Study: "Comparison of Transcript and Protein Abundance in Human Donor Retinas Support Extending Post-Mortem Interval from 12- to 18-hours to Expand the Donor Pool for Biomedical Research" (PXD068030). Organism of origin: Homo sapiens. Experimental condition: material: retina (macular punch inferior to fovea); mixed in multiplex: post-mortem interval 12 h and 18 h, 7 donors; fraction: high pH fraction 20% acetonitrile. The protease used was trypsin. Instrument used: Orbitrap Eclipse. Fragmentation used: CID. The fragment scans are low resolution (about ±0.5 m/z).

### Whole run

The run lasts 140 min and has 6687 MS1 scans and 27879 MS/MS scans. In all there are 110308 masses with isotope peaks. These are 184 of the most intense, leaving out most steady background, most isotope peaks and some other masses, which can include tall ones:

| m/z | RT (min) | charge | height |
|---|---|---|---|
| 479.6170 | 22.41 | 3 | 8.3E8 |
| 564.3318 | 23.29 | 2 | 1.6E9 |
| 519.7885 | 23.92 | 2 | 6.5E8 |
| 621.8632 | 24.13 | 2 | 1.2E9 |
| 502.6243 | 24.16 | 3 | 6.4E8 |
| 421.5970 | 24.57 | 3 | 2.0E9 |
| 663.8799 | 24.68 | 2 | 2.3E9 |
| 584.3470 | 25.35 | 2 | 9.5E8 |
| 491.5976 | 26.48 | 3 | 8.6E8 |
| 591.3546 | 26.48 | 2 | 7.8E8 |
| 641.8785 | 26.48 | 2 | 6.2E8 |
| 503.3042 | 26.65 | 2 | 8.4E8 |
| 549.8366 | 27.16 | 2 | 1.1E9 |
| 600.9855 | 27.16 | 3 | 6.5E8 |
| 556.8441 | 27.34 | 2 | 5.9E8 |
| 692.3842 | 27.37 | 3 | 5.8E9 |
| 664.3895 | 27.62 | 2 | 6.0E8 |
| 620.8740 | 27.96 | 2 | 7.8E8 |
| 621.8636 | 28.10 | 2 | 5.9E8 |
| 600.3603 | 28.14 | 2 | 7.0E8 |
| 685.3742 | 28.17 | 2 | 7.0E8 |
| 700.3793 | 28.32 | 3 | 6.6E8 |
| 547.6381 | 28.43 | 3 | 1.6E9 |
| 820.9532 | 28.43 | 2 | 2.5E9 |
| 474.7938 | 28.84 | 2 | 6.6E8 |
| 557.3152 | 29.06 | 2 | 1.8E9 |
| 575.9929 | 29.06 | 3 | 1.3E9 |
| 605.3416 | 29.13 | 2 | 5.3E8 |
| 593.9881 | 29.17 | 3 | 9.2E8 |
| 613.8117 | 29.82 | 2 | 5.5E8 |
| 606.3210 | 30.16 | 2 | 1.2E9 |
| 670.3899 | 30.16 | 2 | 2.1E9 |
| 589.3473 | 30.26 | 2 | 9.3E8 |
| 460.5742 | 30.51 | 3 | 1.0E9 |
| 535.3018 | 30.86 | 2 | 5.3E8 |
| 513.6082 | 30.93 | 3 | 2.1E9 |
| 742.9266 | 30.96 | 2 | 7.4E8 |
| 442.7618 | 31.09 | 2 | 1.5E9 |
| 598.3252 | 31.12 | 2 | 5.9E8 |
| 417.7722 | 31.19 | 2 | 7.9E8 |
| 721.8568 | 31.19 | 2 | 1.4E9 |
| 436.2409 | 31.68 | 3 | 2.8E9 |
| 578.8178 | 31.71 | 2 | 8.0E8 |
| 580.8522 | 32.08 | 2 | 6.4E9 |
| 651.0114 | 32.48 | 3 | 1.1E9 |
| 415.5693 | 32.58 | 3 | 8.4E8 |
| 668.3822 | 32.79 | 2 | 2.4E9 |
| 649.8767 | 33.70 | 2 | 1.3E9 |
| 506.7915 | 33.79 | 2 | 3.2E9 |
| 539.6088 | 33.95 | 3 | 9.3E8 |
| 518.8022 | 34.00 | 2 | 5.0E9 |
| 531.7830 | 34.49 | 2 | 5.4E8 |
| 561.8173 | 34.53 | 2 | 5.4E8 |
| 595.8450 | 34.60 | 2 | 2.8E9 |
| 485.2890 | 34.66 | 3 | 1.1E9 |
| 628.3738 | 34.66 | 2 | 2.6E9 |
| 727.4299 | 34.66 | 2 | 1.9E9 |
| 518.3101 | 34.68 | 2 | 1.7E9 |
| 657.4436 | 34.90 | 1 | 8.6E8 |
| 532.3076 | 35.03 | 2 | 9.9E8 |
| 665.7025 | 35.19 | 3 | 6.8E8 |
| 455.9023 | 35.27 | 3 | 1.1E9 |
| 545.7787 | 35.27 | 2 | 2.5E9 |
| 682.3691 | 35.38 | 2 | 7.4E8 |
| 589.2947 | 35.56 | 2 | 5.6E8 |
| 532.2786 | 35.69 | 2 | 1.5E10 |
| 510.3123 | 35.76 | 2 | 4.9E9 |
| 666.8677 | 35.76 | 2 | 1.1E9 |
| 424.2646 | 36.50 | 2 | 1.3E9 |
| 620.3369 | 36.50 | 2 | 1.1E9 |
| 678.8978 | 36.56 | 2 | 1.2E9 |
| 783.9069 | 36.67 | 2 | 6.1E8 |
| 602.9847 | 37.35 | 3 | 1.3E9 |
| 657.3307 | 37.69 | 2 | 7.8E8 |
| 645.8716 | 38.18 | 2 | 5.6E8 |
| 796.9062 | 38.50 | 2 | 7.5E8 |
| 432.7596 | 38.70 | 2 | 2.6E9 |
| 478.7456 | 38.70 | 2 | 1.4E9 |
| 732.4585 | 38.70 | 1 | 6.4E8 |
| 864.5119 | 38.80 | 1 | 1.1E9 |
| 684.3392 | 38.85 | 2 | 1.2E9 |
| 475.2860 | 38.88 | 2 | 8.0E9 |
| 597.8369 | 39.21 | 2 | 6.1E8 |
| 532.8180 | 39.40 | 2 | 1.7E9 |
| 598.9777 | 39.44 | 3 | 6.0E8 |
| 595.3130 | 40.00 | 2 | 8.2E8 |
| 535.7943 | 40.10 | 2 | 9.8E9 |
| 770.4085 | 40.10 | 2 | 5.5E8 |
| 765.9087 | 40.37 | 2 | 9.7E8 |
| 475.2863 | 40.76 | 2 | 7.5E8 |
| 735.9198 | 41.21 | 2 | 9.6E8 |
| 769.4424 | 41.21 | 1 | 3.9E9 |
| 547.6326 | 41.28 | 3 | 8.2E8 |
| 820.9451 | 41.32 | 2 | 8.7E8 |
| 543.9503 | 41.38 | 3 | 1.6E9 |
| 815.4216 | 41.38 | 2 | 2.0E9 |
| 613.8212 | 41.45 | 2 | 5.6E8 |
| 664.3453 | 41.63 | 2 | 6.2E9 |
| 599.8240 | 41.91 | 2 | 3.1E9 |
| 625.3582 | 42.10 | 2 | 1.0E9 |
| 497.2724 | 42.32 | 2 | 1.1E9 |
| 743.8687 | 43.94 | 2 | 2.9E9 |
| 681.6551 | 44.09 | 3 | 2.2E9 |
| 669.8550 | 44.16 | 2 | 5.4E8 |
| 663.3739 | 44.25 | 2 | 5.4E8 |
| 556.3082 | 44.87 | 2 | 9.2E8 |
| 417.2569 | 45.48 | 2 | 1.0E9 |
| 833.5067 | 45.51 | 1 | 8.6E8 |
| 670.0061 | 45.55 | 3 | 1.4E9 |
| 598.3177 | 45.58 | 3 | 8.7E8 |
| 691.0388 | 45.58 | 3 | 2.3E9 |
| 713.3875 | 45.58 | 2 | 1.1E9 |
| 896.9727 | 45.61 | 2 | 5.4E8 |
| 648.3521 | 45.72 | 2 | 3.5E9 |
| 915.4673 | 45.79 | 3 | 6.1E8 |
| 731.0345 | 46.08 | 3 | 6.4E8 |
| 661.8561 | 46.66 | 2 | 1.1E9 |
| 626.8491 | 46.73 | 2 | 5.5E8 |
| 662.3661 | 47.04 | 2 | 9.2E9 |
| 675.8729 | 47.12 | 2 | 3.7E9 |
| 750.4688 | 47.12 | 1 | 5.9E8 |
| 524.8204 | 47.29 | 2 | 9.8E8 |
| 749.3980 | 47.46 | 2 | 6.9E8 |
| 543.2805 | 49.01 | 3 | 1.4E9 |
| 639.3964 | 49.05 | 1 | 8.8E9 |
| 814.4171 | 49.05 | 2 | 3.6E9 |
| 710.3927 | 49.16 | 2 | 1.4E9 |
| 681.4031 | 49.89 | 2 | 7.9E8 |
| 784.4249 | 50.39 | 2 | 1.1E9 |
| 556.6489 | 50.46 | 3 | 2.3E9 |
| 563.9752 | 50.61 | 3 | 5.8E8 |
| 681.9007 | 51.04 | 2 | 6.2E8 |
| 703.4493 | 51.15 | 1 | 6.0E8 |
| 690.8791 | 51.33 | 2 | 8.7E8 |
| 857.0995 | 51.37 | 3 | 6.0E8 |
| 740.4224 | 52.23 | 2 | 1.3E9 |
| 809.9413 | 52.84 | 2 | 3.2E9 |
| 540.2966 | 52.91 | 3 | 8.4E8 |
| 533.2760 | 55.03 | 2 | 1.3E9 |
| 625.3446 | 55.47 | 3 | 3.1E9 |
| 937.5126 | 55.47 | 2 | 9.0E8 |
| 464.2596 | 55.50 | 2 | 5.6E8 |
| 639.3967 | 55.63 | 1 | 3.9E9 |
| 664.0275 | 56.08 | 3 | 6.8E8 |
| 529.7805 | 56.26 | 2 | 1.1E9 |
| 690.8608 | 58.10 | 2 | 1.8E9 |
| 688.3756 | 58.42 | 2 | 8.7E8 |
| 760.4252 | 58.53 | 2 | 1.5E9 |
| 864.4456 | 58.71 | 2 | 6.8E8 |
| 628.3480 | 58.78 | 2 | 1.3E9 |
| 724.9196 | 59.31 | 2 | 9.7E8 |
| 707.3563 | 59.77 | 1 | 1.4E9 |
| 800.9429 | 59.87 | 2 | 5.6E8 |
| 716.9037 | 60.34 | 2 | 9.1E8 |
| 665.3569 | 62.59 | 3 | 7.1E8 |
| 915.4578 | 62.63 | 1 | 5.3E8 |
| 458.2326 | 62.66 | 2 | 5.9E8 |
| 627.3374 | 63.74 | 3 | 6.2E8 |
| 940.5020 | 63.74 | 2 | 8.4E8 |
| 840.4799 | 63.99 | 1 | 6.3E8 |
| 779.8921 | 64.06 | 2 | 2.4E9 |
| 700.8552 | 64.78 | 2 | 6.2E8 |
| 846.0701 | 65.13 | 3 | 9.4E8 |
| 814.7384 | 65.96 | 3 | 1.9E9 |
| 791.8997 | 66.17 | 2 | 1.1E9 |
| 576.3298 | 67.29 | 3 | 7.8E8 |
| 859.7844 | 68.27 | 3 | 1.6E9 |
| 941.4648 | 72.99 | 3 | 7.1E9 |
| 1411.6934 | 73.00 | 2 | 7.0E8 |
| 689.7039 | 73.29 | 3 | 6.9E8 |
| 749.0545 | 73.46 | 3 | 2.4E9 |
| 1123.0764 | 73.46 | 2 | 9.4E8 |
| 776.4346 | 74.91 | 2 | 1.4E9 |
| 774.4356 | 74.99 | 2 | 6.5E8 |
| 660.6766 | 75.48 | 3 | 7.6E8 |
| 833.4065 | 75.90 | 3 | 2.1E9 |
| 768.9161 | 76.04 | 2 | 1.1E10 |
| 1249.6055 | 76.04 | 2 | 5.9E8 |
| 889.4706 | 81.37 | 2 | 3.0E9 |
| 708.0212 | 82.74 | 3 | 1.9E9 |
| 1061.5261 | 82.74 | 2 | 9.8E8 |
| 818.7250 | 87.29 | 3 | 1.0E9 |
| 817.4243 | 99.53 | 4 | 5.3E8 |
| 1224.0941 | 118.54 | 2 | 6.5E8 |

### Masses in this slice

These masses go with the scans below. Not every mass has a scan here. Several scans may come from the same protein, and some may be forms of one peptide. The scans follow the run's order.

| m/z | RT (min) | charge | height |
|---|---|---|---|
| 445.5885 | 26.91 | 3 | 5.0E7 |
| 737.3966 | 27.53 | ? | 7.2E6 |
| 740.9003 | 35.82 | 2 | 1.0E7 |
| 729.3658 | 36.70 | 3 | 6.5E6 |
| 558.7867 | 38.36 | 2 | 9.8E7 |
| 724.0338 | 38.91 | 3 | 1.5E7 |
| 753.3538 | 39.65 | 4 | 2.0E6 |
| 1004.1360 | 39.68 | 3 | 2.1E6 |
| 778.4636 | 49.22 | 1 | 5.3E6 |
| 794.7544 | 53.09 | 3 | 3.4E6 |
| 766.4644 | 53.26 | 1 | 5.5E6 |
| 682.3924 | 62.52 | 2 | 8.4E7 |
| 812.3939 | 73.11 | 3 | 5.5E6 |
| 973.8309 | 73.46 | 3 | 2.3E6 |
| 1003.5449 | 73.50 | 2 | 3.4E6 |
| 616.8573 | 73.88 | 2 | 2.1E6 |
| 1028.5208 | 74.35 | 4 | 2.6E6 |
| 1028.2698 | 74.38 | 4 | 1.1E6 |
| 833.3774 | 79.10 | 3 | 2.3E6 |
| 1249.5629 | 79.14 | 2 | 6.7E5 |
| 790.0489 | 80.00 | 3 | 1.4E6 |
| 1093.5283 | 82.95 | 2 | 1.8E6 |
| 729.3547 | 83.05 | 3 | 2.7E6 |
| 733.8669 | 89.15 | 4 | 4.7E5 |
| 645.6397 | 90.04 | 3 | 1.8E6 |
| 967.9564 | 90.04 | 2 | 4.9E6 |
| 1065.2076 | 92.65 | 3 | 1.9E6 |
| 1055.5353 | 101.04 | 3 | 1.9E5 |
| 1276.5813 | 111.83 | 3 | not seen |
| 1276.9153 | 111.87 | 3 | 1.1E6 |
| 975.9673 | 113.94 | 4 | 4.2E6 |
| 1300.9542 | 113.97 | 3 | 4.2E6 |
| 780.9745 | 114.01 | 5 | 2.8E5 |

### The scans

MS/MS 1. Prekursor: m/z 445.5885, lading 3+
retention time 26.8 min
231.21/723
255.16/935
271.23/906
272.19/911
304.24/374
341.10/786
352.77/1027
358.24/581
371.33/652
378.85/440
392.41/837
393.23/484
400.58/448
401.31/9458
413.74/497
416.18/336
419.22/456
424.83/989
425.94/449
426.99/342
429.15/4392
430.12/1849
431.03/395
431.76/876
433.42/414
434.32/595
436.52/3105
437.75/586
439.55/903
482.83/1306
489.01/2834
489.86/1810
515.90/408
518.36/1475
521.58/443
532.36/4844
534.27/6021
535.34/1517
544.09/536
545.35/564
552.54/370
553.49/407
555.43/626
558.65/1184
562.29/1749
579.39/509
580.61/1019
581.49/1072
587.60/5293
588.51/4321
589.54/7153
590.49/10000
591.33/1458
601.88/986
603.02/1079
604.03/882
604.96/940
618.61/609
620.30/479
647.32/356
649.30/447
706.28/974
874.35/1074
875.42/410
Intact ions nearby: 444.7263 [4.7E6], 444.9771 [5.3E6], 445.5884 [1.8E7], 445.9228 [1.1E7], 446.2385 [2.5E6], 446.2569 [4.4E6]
Call: (tmtpro)-RPAGDYVPR - confident
Identified fragments:
272.19,y2+
371.33,y3+
534.27,y4+
649.30,y5+
706.28,y6+
874.35,y8+
401.31,b5++
482.83,b6++
532.36,b7++
580.61,b8++
255.16,y2-NH3+
392.41,b5-H2O++
535.34,y4+ iso1
875.42,y8+ iso1

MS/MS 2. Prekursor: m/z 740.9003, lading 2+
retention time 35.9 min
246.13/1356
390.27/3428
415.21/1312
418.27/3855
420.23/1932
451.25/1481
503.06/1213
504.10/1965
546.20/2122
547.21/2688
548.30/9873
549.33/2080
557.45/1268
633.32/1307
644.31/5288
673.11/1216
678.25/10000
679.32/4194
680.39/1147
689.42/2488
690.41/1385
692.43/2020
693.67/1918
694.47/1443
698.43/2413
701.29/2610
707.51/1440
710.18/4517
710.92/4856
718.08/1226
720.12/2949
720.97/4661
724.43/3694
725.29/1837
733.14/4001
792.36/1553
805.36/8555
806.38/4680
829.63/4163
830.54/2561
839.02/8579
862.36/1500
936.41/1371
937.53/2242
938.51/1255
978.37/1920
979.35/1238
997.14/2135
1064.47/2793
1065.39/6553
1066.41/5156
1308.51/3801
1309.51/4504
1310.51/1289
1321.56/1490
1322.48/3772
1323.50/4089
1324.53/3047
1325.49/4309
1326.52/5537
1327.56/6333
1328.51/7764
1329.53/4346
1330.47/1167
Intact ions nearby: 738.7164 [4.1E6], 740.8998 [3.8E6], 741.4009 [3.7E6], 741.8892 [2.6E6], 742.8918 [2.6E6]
Call: no reliable match

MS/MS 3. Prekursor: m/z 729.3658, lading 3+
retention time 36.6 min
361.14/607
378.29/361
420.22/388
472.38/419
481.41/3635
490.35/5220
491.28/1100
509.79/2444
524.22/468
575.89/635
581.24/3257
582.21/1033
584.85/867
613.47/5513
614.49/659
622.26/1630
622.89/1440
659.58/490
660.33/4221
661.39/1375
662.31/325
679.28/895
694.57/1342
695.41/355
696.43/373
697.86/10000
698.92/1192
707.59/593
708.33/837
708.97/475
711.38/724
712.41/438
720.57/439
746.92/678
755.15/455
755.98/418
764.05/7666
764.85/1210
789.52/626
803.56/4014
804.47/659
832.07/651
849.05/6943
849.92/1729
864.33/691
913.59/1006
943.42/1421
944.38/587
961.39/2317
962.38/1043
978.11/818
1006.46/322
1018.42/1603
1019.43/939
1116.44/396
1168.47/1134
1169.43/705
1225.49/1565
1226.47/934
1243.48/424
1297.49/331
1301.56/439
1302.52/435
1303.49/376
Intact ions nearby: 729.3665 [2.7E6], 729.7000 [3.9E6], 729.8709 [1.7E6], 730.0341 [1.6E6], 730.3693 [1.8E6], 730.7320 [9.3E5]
Call: (tmtpro)-GQP(ox)GP(ox)P(ox)GPQGPP(ox)GIGYEGR - likely
Identified fragments:
361.14,y3+
524.22,y4+
581.24,y5+
864.33,y8+
961.39,y9+
481.41,y9++
1018.42,y10+
509.79,y10++
1243.48,y12+
622.26,y12++
764.05,y15++
849.05,y17++
490.35,b2+
660.33,b4+
943.42,b7+
1168.47,b9+
584.85,b9++
1225.49,b10+
613.47,b10++
746.92,b13++
803.56,b14++
832.07,b15++
913.59,b16++
978.11,b17++
1006.46,b18++
575.89,b9-H2O++
491.28,b2+ iso1
582.21,y5+ iso1
661.39,b4+ iso1
962.38,y9+ iso1
1019.43,y10+ iso1
1169.43,b9+ iso1
1226.47,b10+ iso1

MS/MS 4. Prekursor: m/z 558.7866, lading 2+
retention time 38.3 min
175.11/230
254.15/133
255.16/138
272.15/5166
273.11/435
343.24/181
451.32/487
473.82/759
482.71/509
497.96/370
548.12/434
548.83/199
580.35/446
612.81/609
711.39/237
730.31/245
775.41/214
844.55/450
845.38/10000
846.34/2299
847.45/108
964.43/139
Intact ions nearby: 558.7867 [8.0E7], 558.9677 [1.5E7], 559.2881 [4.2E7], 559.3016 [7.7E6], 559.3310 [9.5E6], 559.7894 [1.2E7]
Call: unassigned

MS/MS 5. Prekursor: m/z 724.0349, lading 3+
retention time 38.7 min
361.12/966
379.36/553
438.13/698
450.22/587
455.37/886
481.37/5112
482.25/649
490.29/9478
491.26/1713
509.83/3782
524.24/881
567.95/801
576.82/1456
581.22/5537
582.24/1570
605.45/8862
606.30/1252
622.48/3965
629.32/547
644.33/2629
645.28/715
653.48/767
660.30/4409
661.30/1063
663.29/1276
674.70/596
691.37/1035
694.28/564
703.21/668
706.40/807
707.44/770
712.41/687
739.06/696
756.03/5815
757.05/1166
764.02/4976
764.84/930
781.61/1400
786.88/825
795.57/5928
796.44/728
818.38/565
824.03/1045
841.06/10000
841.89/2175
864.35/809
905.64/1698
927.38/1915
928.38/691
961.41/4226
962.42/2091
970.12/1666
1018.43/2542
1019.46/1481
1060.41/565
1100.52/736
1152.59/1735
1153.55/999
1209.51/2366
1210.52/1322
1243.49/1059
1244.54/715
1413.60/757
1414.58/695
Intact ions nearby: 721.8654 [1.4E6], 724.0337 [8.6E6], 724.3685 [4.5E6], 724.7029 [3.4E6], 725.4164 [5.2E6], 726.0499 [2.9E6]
Call: (tmtpro)-GQP(ox)GPP(ox)GPQGPP(ox)GIGYEGR - likely
Identified fragments:
361.12,y3+
524.24,y4+
581.22,y5+
694.28,y6+
864.35,y8+
961.41,y9+
481.37,y9++
1018.43,y10+
509.83,y10++
1243.49,y12+
622.48,y12++
1413.60,y14+
756.03,y15++
841.06,y17++
490.29,b2+
660.30,b4+
927.38,b7+
1152.59,b9+
576.82,b9++
1209.51,b10+
605.45,b10++
739.06,b13++
795.57,b14++
824.03,b15++
905.64,b16++
970.12,b17++
567.95,b9-H2O++
786.88,b14-H2O++ or b14-NH3++
491.26,b2+ iso1
582.24,y5+ iso1
661.30,b4+ iso1
928.38,b7+ iso1
962.42,y9+ iso1
1019.46,y10+ iso1
1153.55,b9+ iso1
1210.52,b10+ iso1
1244.54,y12+ iso1
1414.58,y14+ iso1

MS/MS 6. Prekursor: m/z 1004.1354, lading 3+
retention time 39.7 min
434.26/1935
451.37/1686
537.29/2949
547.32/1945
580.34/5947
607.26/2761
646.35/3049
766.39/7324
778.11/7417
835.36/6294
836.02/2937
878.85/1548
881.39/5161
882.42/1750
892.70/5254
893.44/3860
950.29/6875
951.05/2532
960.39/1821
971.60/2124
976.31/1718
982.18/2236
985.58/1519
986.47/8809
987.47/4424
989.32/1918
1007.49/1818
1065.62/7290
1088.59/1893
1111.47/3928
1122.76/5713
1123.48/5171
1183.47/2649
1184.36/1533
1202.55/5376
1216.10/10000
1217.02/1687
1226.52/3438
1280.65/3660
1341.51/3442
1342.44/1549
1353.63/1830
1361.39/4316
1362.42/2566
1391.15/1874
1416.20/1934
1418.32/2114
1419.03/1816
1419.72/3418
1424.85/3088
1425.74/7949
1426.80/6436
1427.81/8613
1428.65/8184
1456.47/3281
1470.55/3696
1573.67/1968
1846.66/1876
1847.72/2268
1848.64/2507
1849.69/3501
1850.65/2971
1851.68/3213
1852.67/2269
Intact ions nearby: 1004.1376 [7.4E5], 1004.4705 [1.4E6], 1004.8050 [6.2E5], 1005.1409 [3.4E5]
Call: (tmtpro)-SNTPMGDK(tmtpro)DDDDDDDADEK(tmtpro) - confident
Identified fragments:
451.37,y1+
580.34,y2+
766.39,y4+
881.39,y5+
1111.47,y7+
1226.52,y8+
1341.51,y9+
1456.47,y10+
1088.59,y14++
1202.55,y16++
607.26,b3+
1007.49,b7+
778.11,b9++
892.70,b11++
950.29,b12++
1065.62,b14++
1122.76,b15++
1216.10,b17++
1280.65,b18++
434.26,y1-NH3+
835.36,b5+ or b10++
882.42,y5+ iso1
1342.44,y9+ iso1

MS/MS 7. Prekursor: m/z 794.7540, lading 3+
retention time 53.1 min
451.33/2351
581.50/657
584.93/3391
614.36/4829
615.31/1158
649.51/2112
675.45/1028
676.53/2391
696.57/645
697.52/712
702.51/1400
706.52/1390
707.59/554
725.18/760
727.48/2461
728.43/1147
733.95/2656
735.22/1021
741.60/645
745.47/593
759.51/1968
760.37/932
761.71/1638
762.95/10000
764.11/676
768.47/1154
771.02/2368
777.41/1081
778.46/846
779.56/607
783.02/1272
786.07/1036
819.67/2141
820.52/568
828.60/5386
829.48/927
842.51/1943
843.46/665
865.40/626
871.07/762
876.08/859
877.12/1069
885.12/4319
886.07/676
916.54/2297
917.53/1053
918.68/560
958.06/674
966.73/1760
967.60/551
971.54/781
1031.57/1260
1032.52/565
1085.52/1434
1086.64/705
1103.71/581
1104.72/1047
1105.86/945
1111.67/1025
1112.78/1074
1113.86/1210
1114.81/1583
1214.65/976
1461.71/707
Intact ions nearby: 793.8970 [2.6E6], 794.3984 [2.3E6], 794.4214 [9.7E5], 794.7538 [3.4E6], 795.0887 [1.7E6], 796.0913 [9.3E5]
Call: (tmtpro)-IEQLQN(deam)HENEDIYK(tmtpro) - probable
Identified fragments:
451.33,y1+
614.36,y2+
727.48,y3+
842.51,y4+
971.54,y5+
1085.52,y6+
1214.65,y7+
676.53,y8++
733.95,y9++
675.45,b3+
916.54,b5+
1031.57,b6+
584.93,b7++
649.51,b8++
706.52,b9++
771.02,b10++
828.60,b11++
885.12,b12++
966.73,b13++
697.52,b9-H2O++
876.08,b12-H2O++
615.31,y2+ iso1
728.43,y3+ iso1
843.46,y4+ iso1
917.53,b5+ iso1
1032.52,b6+ iso1
1086.64,y6+ iso1

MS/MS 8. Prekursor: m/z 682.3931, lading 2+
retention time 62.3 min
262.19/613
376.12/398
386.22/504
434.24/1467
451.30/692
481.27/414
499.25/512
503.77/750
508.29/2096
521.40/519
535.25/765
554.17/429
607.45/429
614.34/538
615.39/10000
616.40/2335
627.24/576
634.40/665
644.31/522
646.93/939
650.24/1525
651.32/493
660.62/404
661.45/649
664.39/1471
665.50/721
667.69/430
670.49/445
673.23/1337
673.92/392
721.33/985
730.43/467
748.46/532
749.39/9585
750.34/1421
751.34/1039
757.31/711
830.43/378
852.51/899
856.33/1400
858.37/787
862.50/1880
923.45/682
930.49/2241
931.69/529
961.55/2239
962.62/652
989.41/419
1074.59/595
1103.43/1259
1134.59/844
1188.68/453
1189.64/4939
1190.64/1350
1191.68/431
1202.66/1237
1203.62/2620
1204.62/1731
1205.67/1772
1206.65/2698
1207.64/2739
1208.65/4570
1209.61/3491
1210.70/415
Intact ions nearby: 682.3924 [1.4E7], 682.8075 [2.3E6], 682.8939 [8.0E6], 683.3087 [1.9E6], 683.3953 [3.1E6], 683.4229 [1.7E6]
Call: (tmtpro)-ESIDLVLDR - confident
Identified fragments:
615.39,y5+
730.43,y6+
930.49,y8+
434.24,b1+
521.40,b2+
634.40,b3+
749.39,b4+
862.50,b5+
961.55,b6+
1074.59,b7+
1189.64,b8+
386.22,y3-NH3+
673.23,parent-H2O++
750.34,b4+ iso1
962.62,b6+ iso1
1190.64,b8+ iso1

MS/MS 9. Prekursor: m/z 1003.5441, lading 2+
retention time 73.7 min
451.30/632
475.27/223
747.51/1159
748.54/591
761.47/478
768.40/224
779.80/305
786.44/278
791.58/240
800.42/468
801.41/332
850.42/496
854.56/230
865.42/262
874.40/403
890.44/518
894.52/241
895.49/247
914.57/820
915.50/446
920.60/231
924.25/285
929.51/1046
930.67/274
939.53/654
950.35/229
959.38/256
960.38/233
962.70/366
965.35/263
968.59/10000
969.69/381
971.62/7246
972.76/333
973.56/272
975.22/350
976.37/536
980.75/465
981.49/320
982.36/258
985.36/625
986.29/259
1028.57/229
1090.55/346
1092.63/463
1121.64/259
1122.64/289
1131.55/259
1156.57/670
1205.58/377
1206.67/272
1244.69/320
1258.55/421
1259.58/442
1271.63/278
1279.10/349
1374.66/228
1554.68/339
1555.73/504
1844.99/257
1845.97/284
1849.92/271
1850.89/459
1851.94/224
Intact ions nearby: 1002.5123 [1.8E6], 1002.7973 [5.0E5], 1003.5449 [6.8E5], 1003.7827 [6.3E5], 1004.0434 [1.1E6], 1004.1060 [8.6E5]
Call: (tmtpro)-AVM(ox)IDLEPTVVDEVR - possible
Identified fragments:
914.57,y8+
1156.57,y10+
1271.63,y11+
475.27,b2+
850.42,b5+
1092.63,b7+
800.42,y7-NH3+
915.50,y8+ iso1

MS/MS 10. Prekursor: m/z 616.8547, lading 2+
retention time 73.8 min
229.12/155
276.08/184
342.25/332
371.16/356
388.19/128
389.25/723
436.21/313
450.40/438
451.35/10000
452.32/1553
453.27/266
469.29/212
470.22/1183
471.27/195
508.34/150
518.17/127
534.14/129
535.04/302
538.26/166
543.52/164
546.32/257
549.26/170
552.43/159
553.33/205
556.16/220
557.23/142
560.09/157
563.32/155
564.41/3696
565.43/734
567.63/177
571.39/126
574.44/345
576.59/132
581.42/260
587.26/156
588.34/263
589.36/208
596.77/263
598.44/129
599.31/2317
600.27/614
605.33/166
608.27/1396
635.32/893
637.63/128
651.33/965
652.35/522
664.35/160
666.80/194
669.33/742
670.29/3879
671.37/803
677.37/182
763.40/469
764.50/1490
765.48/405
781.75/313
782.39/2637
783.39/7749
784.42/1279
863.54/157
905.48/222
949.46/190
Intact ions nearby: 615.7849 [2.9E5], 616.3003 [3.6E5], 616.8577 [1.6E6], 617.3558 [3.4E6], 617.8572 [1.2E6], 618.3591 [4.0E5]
Call: (tmtpro)-M(ox)EALPPVR - possible
Identified fragments:
371.16,y3+
450.40,y4-H2O+
451.35,y4-NH3+
564.41,y5-NH3+
763.40,y7-H2O+
764.50,y7-NH3+
553.33,a2+
635.32,y6-NH3+ or b3-NH3+
565.43,y5-NH3+ iso1

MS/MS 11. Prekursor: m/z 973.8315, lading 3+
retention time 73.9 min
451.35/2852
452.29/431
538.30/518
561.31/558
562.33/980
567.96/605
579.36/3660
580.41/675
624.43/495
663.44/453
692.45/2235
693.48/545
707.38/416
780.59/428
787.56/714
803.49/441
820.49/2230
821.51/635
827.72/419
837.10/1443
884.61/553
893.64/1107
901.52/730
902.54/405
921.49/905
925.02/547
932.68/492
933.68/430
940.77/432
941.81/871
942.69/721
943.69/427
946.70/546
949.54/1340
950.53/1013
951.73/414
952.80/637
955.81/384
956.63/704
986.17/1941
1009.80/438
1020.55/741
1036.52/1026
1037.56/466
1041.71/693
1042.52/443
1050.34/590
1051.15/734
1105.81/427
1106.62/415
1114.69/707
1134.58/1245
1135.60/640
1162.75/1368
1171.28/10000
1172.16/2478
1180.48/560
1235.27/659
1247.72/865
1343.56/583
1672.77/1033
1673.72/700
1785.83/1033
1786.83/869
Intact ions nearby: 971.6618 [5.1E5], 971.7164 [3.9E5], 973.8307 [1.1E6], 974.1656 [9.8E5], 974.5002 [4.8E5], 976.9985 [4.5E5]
Call: (tmtpro)-SAEDLTDGSYDDVLNAEQLQK(tmtpro) - confident
Identified fragments:
451.35,y1+
579.36,y2+
692.45,y3+
820.49,y4+
949.54,y5+
1020.55,y6+
1134.58,y7+
567.96,y7++
1247.72,y8+
624.43,y8++
707.38,b4+
921.49,b6+
1036.52,b7+
1180.48,b9+
1343.56,b10+
787.56,b12++
1672.77,b13+
837.10,b13++
1785.83,b14+
893.64,b14++
986.17,b16++
1114.69,b18++
1171.28,b19++
1235.27,b20++
561.31,y2-H2O+
562.33,y2-NH3+
803.49,y4-NH3+
663.44,b10-H2O++
884.61,b14-H2O++
452.29,y1+ iso1
580.41,y2+ iso1
693.48,y3+ iso1
821.51,y4+ iso1
1037.56,b7+ iso1
1135.60,y7+ iso1
1673.72,b13+ iso1
1786.83,b14+ iso1

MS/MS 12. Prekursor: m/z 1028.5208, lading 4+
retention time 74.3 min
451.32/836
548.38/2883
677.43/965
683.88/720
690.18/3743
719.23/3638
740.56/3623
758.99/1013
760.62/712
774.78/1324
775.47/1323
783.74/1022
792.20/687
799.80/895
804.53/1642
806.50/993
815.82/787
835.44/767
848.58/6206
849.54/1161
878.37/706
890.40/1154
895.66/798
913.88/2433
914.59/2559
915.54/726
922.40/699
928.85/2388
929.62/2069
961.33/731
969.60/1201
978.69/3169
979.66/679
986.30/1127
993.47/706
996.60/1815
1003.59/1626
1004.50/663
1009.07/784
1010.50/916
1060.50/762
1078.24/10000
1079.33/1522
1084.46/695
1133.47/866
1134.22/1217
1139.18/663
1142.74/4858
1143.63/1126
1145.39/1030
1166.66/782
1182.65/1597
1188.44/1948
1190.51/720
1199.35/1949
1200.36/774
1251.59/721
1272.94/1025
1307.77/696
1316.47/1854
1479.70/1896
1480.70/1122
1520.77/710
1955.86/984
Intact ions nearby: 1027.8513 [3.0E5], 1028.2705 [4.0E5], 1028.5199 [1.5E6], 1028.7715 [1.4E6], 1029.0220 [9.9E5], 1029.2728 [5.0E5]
Call: (tmtpro)-SQEGESVTEDISFLESPNPENK(tmtpro)DYEEPK(tmtpro) at M+1 - confident
Identified fragments:
451.32,y1+
548.38,y2+
677.43,y3+
806.50,y4+
969.60,y5+
1084.46,y6+
758.99,y7++
815.82,y8++
928.85,y10++
986.30,y11++
1078.24,y13++
1142.74,y14++
1199.35,y15++
799.80,y15+++
1272.94,y16++
1316.47,y17++
835.44,b5+
922.40,b6+
1251.59,b9+
683.88,b10++
1479.70,b11+
740.56,b11++
913.88,b14++
1955.86,b15+
978.69,b15++
1003.59,b7-H2O+
993.47,a7+
1480.70,b11+ iso1

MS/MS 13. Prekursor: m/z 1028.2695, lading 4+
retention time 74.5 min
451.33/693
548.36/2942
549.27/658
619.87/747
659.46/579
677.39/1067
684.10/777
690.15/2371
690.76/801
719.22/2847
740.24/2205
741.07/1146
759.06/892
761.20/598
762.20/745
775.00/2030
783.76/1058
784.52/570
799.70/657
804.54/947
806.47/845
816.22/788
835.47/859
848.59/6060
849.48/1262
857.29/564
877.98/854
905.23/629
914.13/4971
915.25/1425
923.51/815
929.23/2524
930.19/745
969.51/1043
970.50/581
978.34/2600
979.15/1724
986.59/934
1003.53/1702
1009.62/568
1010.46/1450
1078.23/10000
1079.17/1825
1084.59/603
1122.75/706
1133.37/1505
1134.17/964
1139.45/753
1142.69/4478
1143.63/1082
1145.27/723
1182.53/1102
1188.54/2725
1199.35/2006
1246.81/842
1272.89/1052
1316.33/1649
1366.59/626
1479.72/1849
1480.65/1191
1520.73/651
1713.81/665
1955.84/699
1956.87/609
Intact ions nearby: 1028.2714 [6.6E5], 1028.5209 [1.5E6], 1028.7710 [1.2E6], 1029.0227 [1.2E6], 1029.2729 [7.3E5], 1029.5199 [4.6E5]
Call: (tmtpro)-SQEGESVTEDISFLESPNPENK(tmtpro)DYEEPK(tmtpro) - confident
Identified fragments:
451.33,y1+
548.36,y2+
677.39,y3+
806.47,y4+
969.51,y5+
1084.59,y6+
759.06,y7++
816.22,y8++
929.23,y10++
1078.23,y13++
1142.69,y14++
762.20,y14+++
1199.35,y15++
1272.89,y16++
1316.33,y17++
877.98,y17+++
835.47,b5+
1122.75,b8+
1366.59,b10+
1479.72,b11+
1713.81,b13+
914.13,b14++
1955.84,b15+
978.34,b15++
659.46,y3-H2O+
1003.53,b7-H2O+
848.59,y16+++ or b13-H2O++
549.27,y2+ iso1
970.50,y5+ iso1
1480.65,b11+ iso1
1956.87,b15+ iso1

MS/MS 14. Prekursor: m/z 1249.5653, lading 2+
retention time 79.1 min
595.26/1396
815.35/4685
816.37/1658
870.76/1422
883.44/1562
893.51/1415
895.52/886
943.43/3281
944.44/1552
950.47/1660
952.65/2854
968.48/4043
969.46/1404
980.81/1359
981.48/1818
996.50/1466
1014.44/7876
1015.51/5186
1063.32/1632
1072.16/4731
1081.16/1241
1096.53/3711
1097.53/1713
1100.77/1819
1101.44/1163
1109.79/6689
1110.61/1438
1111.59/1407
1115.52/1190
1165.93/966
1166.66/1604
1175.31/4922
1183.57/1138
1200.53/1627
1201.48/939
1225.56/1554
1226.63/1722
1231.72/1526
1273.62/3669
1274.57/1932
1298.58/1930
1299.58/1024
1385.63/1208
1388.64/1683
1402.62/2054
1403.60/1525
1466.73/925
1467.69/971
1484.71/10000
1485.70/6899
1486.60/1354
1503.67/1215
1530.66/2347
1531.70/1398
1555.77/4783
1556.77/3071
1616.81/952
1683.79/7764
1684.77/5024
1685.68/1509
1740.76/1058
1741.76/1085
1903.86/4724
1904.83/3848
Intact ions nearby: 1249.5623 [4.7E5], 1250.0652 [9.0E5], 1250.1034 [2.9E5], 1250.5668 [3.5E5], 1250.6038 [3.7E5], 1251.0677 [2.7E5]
Call: (tmtpro)-NYDGDVQSDSVAQGYGSLGMM - confident
Identified fragments:
595.26,y6+
815.35,y8+
943.43,y9+
1014.44,y10+
1200.53,y12+
1402.62,y14+
1530.66,y15+
968.48,b6+
1096.53,b7+
1183.57,b8+
1298.58,b9+
1385.63,b10+
1484.71,b11+
1555.77,b12+
1683.79,b13+
1740.76,b14+
1903.86,b15+
950.47,b6-H2O+
1166.66,b8-NH3+
1466.73,b11-H2O+
1467.69,b11-NH3+
816.37,y8+ iso1
944.44,y9+ iso1
969.46,b6+ iso1
1015.51,y10+ iso1
1097.53,b7+ iso1
1201.48,y12+ iso1
1299.58,b9+ iso1
1403.60,y14+ iso1
1485.70,b11+ iso1
1531.70,y15+ iso1
1556.77,b12+ iso1
1684.77,b13+ iso1
1741.76,b14+ iso1
1904.83,b15+ iso1

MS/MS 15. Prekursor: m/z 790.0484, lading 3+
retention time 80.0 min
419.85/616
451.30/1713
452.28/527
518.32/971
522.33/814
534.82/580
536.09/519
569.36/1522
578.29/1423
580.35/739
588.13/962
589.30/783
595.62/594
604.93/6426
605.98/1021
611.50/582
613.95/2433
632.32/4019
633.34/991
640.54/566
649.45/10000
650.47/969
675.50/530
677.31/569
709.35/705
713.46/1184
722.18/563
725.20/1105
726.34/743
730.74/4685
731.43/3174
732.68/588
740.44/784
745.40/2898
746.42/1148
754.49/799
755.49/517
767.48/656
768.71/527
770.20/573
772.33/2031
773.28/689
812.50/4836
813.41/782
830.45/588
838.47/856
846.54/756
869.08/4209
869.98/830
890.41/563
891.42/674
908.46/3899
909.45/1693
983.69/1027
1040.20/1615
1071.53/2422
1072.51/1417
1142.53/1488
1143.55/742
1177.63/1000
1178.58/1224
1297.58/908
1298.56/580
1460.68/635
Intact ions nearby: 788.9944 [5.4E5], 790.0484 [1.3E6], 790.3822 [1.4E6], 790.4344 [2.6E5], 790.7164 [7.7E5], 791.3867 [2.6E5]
Call: (tmtpro)-EYQLN(deam)DSAAYYLNDLDR - probable; (tmtpro)-EYQ(deam)LNDSAAYYLNDLDR - unlikely
Localization is not certain.
Identified fragments (best match):
518.32,y4+
632.32,y5+
745.40,y6+
908.46,y7+
1071.53,y8+
1142.53,y9+
838.47,b4+
578.29,b7++
613.95,b8++
1297.58,b9+
649.45,b9++
1460.68,b10+
730.74,b10++
812.50,b11++
869.08,b12++
983.69,b14++
1040.20,b15++
890.41,y7-H2O+
891.42,y7-NH3+
604.93,b8-H2O++
569.36,a2+
633.34,y5+ iso1
746.42,y6+ iso1
909.45,y7+ iso1
1072.51,y8+ iso1
1143.55,y9+ iso1
1298.56,b9+ iso1

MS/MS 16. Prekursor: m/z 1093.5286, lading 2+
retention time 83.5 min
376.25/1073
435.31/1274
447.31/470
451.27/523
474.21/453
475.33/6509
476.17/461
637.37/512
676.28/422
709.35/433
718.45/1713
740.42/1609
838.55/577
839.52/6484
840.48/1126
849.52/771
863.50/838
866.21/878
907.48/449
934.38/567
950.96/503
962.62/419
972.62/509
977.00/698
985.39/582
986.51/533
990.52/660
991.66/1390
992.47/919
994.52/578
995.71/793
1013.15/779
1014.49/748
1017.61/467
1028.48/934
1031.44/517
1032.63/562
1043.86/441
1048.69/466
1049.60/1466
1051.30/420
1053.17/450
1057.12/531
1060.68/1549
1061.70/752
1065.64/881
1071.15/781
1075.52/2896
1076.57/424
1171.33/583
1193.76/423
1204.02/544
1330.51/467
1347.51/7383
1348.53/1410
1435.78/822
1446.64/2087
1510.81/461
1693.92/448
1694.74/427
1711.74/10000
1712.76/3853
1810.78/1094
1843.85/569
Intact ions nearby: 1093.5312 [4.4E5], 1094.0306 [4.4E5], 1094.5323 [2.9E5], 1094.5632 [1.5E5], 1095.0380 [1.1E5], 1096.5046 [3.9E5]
Call: (tmtpro)-AVPPAVPTDDGWDNQNW - probable
Identified fragments:
676.28,y5+
1347.51,y11+
1446.64,y12+
1711.74,y15+
1810.78,y16+
376.25,b1+
475.33,b2+
740.42,b5+
839.52,b6+
1510.81,b12+
1330.51,y11-NH3+
476.17,b2+ iso1
840.48,b6+ iso1
1348.53,y11+ iso1
1712.76,y15+ iso1

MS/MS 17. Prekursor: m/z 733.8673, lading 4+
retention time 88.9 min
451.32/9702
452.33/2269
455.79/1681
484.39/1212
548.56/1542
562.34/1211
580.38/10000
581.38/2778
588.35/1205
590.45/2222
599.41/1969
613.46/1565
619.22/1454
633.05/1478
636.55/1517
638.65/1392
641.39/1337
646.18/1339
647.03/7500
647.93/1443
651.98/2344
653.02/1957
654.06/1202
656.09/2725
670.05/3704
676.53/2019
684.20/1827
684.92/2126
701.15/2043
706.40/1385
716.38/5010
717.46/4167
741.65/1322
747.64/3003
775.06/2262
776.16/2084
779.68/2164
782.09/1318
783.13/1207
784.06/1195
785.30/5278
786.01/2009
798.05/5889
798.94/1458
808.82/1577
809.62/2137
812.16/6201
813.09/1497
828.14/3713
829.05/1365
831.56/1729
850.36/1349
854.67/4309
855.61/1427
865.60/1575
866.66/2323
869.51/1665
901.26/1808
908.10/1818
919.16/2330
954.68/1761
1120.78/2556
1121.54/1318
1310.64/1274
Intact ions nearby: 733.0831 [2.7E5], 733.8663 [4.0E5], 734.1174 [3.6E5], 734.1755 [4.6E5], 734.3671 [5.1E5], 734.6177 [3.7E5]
Call: (tmtpro)-M(ox)AEDEAETIGNLIEEC(cam)GGLEK(tmtpro) - confident
Identified fragments:
451.32,y1+
580.38,y2+
613.46,y8++
670.05,y9++
812.16,y12++
1310.64,b9+
741.65,b11++
798.05,b12++
854.67,b13++
1120.78,b18++
562.34,y2-H2O+
484.39,y6++ or b6++
919.16,y14++ or b14++
581.38,y2+ iso1

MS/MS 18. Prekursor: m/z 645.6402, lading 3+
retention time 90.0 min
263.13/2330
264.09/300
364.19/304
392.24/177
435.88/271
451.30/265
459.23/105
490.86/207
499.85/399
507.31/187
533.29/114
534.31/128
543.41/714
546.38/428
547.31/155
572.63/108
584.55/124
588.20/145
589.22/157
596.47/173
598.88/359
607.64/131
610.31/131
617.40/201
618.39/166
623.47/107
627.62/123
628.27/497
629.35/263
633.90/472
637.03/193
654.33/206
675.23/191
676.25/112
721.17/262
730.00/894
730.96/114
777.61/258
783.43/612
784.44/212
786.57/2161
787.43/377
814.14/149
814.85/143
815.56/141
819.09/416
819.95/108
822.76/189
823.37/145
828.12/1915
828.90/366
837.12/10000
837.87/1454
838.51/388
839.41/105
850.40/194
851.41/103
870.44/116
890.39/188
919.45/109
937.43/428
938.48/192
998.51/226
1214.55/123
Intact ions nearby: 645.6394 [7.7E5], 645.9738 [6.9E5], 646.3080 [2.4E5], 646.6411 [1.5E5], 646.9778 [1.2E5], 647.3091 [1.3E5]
Call: (tmtpro)-AMFESQSEDELTPF - probable
Identified fragments:
263.13,y2+
364.19,y3+
850.40,y7+
937.43,y8+
654.33,b3+
783.43,b4+
998.51,b6+
543.41,b7++
730.00,b10++
786.57,b11++
837.12,b12++
598.88,b8-H2O++
828.12,b12-H2O++
784.44,b4+ iso1
851.41,y7+ iso1
938.48,y8+ iso1

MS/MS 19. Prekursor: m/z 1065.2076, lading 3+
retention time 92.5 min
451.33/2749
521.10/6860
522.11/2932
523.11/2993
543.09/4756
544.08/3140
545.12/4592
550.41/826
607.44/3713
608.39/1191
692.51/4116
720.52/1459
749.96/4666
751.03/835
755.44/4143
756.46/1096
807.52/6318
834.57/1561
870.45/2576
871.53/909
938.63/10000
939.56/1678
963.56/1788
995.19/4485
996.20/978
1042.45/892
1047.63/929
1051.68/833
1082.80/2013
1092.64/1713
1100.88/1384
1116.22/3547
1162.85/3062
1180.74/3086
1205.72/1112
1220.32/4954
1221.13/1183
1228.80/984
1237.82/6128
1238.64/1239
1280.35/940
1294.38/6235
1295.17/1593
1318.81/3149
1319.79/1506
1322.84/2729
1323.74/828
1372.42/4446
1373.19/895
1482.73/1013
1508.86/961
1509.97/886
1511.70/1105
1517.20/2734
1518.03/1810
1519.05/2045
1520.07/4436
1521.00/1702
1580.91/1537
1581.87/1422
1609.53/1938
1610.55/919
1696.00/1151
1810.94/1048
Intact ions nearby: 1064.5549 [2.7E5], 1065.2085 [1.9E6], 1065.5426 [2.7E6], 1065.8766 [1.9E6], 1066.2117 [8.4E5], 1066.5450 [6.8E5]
Call: (tmtpro)-TSFDDRLEDDDFDLIEENLGVK(tmtpro) - confident
Identified fragments:
451.33,y1+
550.41,y2+
607.44,y3+
720.52,y4+
834.57,y5+
1092.64,y7+
1205.72,y8+
1318.81,y9+
1580.91,y11+
1696.00,y12+
1810.94,y13+
1162.85,y17++
1220.32,y18++
755.44,b4+
870.45,b5+
692.51,b9++
749.96,b10++
807.52,b11++
938.63,b13++
995.19,b14++
1051.68,b15++
1116.22,b16++
1180.74,b17++
1237.82,b18++
1294.38,b19++
1322.84,b20++
1372.42,b21++
1042.45,b15-H2O++
1228.80,b18-H2O++
963.56,y6+ or y14++
608.39,y3+ iso1
756.46,b4+ iso1
871.53,b5+ iso1
1319.79,y9+ iso1
1581.87,y11+ iso1

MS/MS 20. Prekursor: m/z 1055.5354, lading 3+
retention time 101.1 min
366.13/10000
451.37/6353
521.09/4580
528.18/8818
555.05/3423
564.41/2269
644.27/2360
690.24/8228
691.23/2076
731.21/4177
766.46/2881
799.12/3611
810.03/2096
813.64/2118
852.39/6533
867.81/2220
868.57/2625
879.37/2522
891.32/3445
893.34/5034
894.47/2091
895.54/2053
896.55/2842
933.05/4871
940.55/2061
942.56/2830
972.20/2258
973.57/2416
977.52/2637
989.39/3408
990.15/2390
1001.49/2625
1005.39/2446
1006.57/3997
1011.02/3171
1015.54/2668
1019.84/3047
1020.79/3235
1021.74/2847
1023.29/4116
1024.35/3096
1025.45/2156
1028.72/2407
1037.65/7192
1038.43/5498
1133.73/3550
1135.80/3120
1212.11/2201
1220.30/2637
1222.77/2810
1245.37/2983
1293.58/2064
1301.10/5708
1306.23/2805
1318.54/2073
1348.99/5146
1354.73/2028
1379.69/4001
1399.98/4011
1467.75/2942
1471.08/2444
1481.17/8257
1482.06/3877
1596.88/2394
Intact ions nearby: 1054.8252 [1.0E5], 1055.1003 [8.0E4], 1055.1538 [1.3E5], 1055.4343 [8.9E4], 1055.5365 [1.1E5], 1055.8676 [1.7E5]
Call: (tmtpro)-IFLDSEESELESSIQEEEDSLK(tmtpro) - probable
Identified fragments:
451.37,y1+
564.41,y2+
766.46,y4+
1354.73,b9+
1467.75,b10+
1596.88,b11+
799.12,b11++
942.56,b14++
1006.57,b15++
1135.80,b17++
1301.10,b20++ or y20++

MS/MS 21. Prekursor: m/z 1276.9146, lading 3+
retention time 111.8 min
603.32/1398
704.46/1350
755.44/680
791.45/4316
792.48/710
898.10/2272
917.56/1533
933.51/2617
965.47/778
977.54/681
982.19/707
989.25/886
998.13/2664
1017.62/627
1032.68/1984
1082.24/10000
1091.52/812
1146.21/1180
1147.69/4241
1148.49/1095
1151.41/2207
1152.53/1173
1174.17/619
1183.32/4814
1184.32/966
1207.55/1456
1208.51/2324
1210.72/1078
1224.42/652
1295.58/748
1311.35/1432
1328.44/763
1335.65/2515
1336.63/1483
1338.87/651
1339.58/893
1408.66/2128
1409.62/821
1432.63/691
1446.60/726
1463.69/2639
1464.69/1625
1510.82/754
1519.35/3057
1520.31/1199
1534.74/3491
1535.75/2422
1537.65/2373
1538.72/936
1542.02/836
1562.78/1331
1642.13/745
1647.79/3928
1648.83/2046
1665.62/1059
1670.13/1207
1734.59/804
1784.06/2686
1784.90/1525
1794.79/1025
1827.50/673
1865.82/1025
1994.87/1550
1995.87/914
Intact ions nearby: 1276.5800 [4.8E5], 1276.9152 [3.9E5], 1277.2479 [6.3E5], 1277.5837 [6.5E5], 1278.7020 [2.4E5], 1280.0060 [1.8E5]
Call: (tmtpro)-WDDEDWGSLEQEAESVLAQQDDWSTGGQVSR at M+1 - confident
Identified fragments:
603.32,y6+
704.46,y7+
791.45,y8+
977.54,y9+
1207.55,y11+
1335.65,y12+
1463.69,y13+
1534.74,y14+
1647.79,y15+
917.56,y17++
982.19,y18++
1017.62,y19++
1082.24,y20++
1146.21,y21++
1210.72,y22++
1339.58,y25++
1432.63,y26++
965.47,b5+
1151.41,b6+
1208.51,b7+
1295.58,b8+
1408.66,b9+
1537.65,b10+
1665.62,b11+
1794.79,b12+
898.10,b12++
1865.82,b13+
933.51,b13++
1994.87,b14+
998.13,b14++
1147.69,b17++
1183.32,b18++
1311.35,b20++
1519.35,b23++
1562.78,b24++
1670.13,b27++
1734.59,b28++
1784.06,b29++
1827.50,b30++
1446.60,y13-NH3+
1032.68,b15-H2O++
1174.17,b18-H2O++
792.48,y8+ iso1
1152.53,b6+ iso1
1336.63,y12+ iso1
1409.62,b9+ iso1
1464.69,y13+ iso1
1535.75,y14+ iso1
1538.72,b10+ iso1
1648.83,y15+ iso1
1995.87,b14+ iso1

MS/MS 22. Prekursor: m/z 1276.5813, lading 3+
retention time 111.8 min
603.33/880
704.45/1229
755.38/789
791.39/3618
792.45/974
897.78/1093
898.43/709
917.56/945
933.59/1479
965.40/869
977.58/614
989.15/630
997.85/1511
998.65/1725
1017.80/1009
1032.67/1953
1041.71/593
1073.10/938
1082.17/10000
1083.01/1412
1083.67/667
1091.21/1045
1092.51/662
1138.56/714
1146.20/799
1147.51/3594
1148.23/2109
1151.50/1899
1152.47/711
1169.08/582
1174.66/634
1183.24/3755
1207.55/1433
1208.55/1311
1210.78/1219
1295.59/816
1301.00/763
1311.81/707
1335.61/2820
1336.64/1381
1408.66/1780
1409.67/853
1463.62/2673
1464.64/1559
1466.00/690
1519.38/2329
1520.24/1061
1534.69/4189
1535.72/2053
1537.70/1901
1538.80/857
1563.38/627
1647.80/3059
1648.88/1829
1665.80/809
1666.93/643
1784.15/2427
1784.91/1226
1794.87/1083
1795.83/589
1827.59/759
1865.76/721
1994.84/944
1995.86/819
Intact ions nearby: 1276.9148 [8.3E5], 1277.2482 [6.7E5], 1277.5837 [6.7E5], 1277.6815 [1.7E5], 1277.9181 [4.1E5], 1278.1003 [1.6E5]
Call: (tmtpro)-WDDEDWGSLEQEAESVLAQQDDWSTGGQVSR - confident
Identified fragments:
603.33,y6+
704.45,y7+
791.39,y8+
977.58,y9+
1092.51,y10+
1207.55,y11+
1335.61,y12+
1463.62,y13+
1534.69,y14+
1647.80,y15+
917.56,y17++
1017.80,y19++
1082.17,y20++
1146.20,y21++
1210.78,y22++
965.40,b5+
1151.50,b6+
1295.59,b8+
1408.66,b9+
1537.70,b10+
1665.80,b11+
1794.87,b12+
1865.76,b13+
933.59,b13++
1994.84,b14+
1041.71,b15++
1091.21,b16++
1147.51,b17++
1183.24,b18++
1519.38,b23++
1784.15,b29++
1827.59,b30++
1073.10,y20-H2O++
1032.67,b15-H2O++
1138.56,b17-H2O++
792.45,y8+ iso1
1152.47,b6+ iso1
1336.64,y12+ iso1
1409.67,b9+ iso1
1464.64,y13+ iso1
1535.72,y14+ iso1
1538.80,b10+ iso1
1648.88,y15+ iso1
1666.93,b11+ iso1
1795.83,b12+ iso1
1995.86,b14+ iso1

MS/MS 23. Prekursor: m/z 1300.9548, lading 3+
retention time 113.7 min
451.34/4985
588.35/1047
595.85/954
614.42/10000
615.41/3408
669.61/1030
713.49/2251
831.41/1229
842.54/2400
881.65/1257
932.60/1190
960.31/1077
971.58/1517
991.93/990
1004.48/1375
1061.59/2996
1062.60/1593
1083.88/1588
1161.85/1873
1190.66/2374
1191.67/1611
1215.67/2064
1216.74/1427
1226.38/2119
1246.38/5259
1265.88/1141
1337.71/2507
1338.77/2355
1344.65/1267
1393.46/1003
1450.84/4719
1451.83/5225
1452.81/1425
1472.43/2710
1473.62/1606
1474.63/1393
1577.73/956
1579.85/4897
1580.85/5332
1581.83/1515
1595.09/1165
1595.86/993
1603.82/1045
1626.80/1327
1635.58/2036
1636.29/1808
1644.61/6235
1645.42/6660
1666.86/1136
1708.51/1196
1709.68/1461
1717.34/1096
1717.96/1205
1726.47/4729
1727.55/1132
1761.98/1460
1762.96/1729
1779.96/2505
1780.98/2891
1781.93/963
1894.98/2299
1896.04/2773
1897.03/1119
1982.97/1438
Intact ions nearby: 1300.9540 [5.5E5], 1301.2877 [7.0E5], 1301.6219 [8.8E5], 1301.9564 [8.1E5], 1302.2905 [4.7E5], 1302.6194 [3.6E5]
Call: (tmtpro)-GLLGDATEEFIESLDSTTDEEEDEEEVYK(tmtpro) - confident
Identified fragments:
451.34,y1+
614.42,y2+
713.49,y3+
842.54,y4+
971.58,y5+
1215.67,y7+
1344.65,y8+
1161.85,y17++
1226.38,y18++
588.35,b3+
831.41,b6+
932.60,b7+
1190.66,b9+
595.85,b9++
1337.71,b10+
1450.84,b11+
1579.85,b12+
1666.86,b13+
1779.96,b14+
1894.98,b15+
991.93,b16++
1595.09,b26++
1644.61,b27++
881.65,b14-H2O++
1061.59,b8+ or y15++
1761.98,b14-H2O+ or y28-NH3++
615.41,y2+ iso1
1191.67,b9+ iso1
1216.74,y7+ iso1
1338.77,b10+ iso1
1451.83,b11+ iso1
1580.85,b12+ iso1
1780.98,b14+ iso1
1896.04,b15+ iso1

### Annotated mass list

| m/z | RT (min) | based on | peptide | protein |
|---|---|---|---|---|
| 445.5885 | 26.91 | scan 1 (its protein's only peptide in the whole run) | (tmtpro)-RPAGDYVPR | TCEAL6 (rests on one peptide) |
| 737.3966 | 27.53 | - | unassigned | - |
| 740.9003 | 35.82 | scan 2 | unassigned | - |
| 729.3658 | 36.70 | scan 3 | (tmtpro)-GQP(ox)GP(ox)P(ox)GPQGPP(ox)GIGYEGR (uncertain) | COL18A1, if the peptide is right |
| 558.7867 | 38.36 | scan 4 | unassigned | - |
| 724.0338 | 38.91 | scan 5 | (tmtpro)-GQP(ox)GPP(ox)GPQGPP(ox)GIGYEGR (uncertain) | COL18A1, if the peptide is right |
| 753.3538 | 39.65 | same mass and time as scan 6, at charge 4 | (tmtpro)-SNTPMGDK(tmtpro)DDDDDDDADEK(tmtpro) | UBR4 |
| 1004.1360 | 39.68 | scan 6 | (tmtpro)-SNTPMGDK(tmtpro)DDDDDDDADEK(tmtpro) | UBR4 |
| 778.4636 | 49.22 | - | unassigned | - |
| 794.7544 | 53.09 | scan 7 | (tmtpro)-IEQLQN(deam)HENEDIYK(tmtpro) | KPNA4 |
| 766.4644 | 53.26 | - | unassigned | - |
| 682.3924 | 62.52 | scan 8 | (tmtpro)-ESIDLVLDR | TUBA8 |
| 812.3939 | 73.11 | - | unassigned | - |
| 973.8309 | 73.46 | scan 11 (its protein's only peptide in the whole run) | (tmtpro)-SAEDLTDGSYDDVLNAEQLQK(tmtpro) | ARMC10 (or a close relative) (rests on one peptide) |
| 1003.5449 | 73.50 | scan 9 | (tmtpro)-AVM(ox)IDLEPTVVDEVR (uncertain) | TUBA8, if the peptide is right |
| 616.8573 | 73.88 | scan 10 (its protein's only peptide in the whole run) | (tmtpro)-M(ox)EALPPVR (only a guess) | TMEM270, if the peptide is right (rests on one peptide) |
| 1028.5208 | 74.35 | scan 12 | (tmtpro)-SQEGESVTEDISFLESPNPENK(tmtpro)DYEEPK(tmtpro) at M+1 | SEL1L |
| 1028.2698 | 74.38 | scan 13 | (tmtpro)-SQEGESVTEDISFLESPNPENK(tmtpro)DYEEPK(tmtpro) | SEL1L |
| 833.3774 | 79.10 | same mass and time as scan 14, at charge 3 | (tmtpro)-NYDGDVQSDSVAQGYGSLGMM | IDH1 |
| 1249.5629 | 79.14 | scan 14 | (tmtpro)-NYDGDVQSDSVAQGYGSLGMM | IDH1 |
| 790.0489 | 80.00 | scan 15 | (tmtpro)-EYQLN(deam)DSAAYYLNDLDR (site uncertain) | GNAI1 (or a close relative) |
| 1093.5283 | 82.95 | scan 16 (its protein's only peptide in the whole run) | (tmtpro)-AVPPAVPTDDGWDNQNW | ARFGAP1 (rests on one peptide) |
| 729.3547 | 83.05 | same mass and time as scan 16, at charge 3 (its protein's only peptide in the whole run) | (tmtpro)-AVPPAVPTDDGWDNQNW | ARFGAP1 (rests on one peptide) |
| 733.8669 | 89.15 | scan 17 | (tmtpro)-M(ox)AEDEAETIGNLIEEC(cam)GGLEK(tmtpro) | KPNA4 |
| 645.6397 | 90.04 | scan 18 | (tmtpro)-AMFESQSEDELTPF | XRCC6 |
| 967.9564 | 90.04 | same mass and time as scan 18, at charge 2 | (tmtpro)-AMFESQSEDELTPF | XRCC6 |
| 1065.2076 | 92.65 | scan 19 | (tmtpro)-TSFDDRLEDDDFDLIEENLGVK(tmtpro) | SUPT6H |
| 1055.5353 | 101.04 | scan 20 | (tmtpro)-IFLDSEESELESSIQEEEDSLK(tmtpro) | SEL1L |
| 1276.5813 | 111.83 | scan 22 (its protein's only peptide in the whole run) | (tmtpro)-WDDEDWGSLEQEAESVLAQQDDWSTGGQVSR | SCYL1 (rests on one peptide) |
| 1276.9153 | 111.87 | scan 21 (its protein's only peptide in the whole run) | (tmtpro)-WDDEDWGSLEQEAESVLAQQDDWSTGGQVSR at M+1 | SCYL1 (rests on one peptide) |
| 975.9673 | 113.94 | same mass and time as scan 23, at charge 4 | (tmtpro)-GLLGDATEEFIESLDSTTDEEEDEEEVYK(tmtpro) | UBR4 |
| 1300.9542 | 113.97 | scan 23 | (tmtpro)-GLLGDATEEFIESLDSTTDEEEDEEEVYK(tmtpro) | UBR4 |
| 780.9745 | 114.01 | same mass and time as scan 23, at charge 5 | (tmtpro)-GLLGDATEEFIESLDSTTDEEEDEEEVYK(tmtpro) | UBR4 |

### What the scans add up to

- Scans 6 and 23: 2 peptides of E3 ubiquitin-protein ligase UBR4 (UBR4, Q5T4S7). These scans cover residues 2722-2740 and 4446-4474 of its 5183 residues.
- Scans 7 and 17: 2 peptides of Importin subunit alpha-3 (KPNA4, O00629). These scans cover residues 441-475 of its 521 residues.
- Scans 12, 13 and 20: 2 peptides of Protein sel-1 homolog 1 (SEL1L, Q9UBV2). These scans cover residues 59-108 of its 794 residues.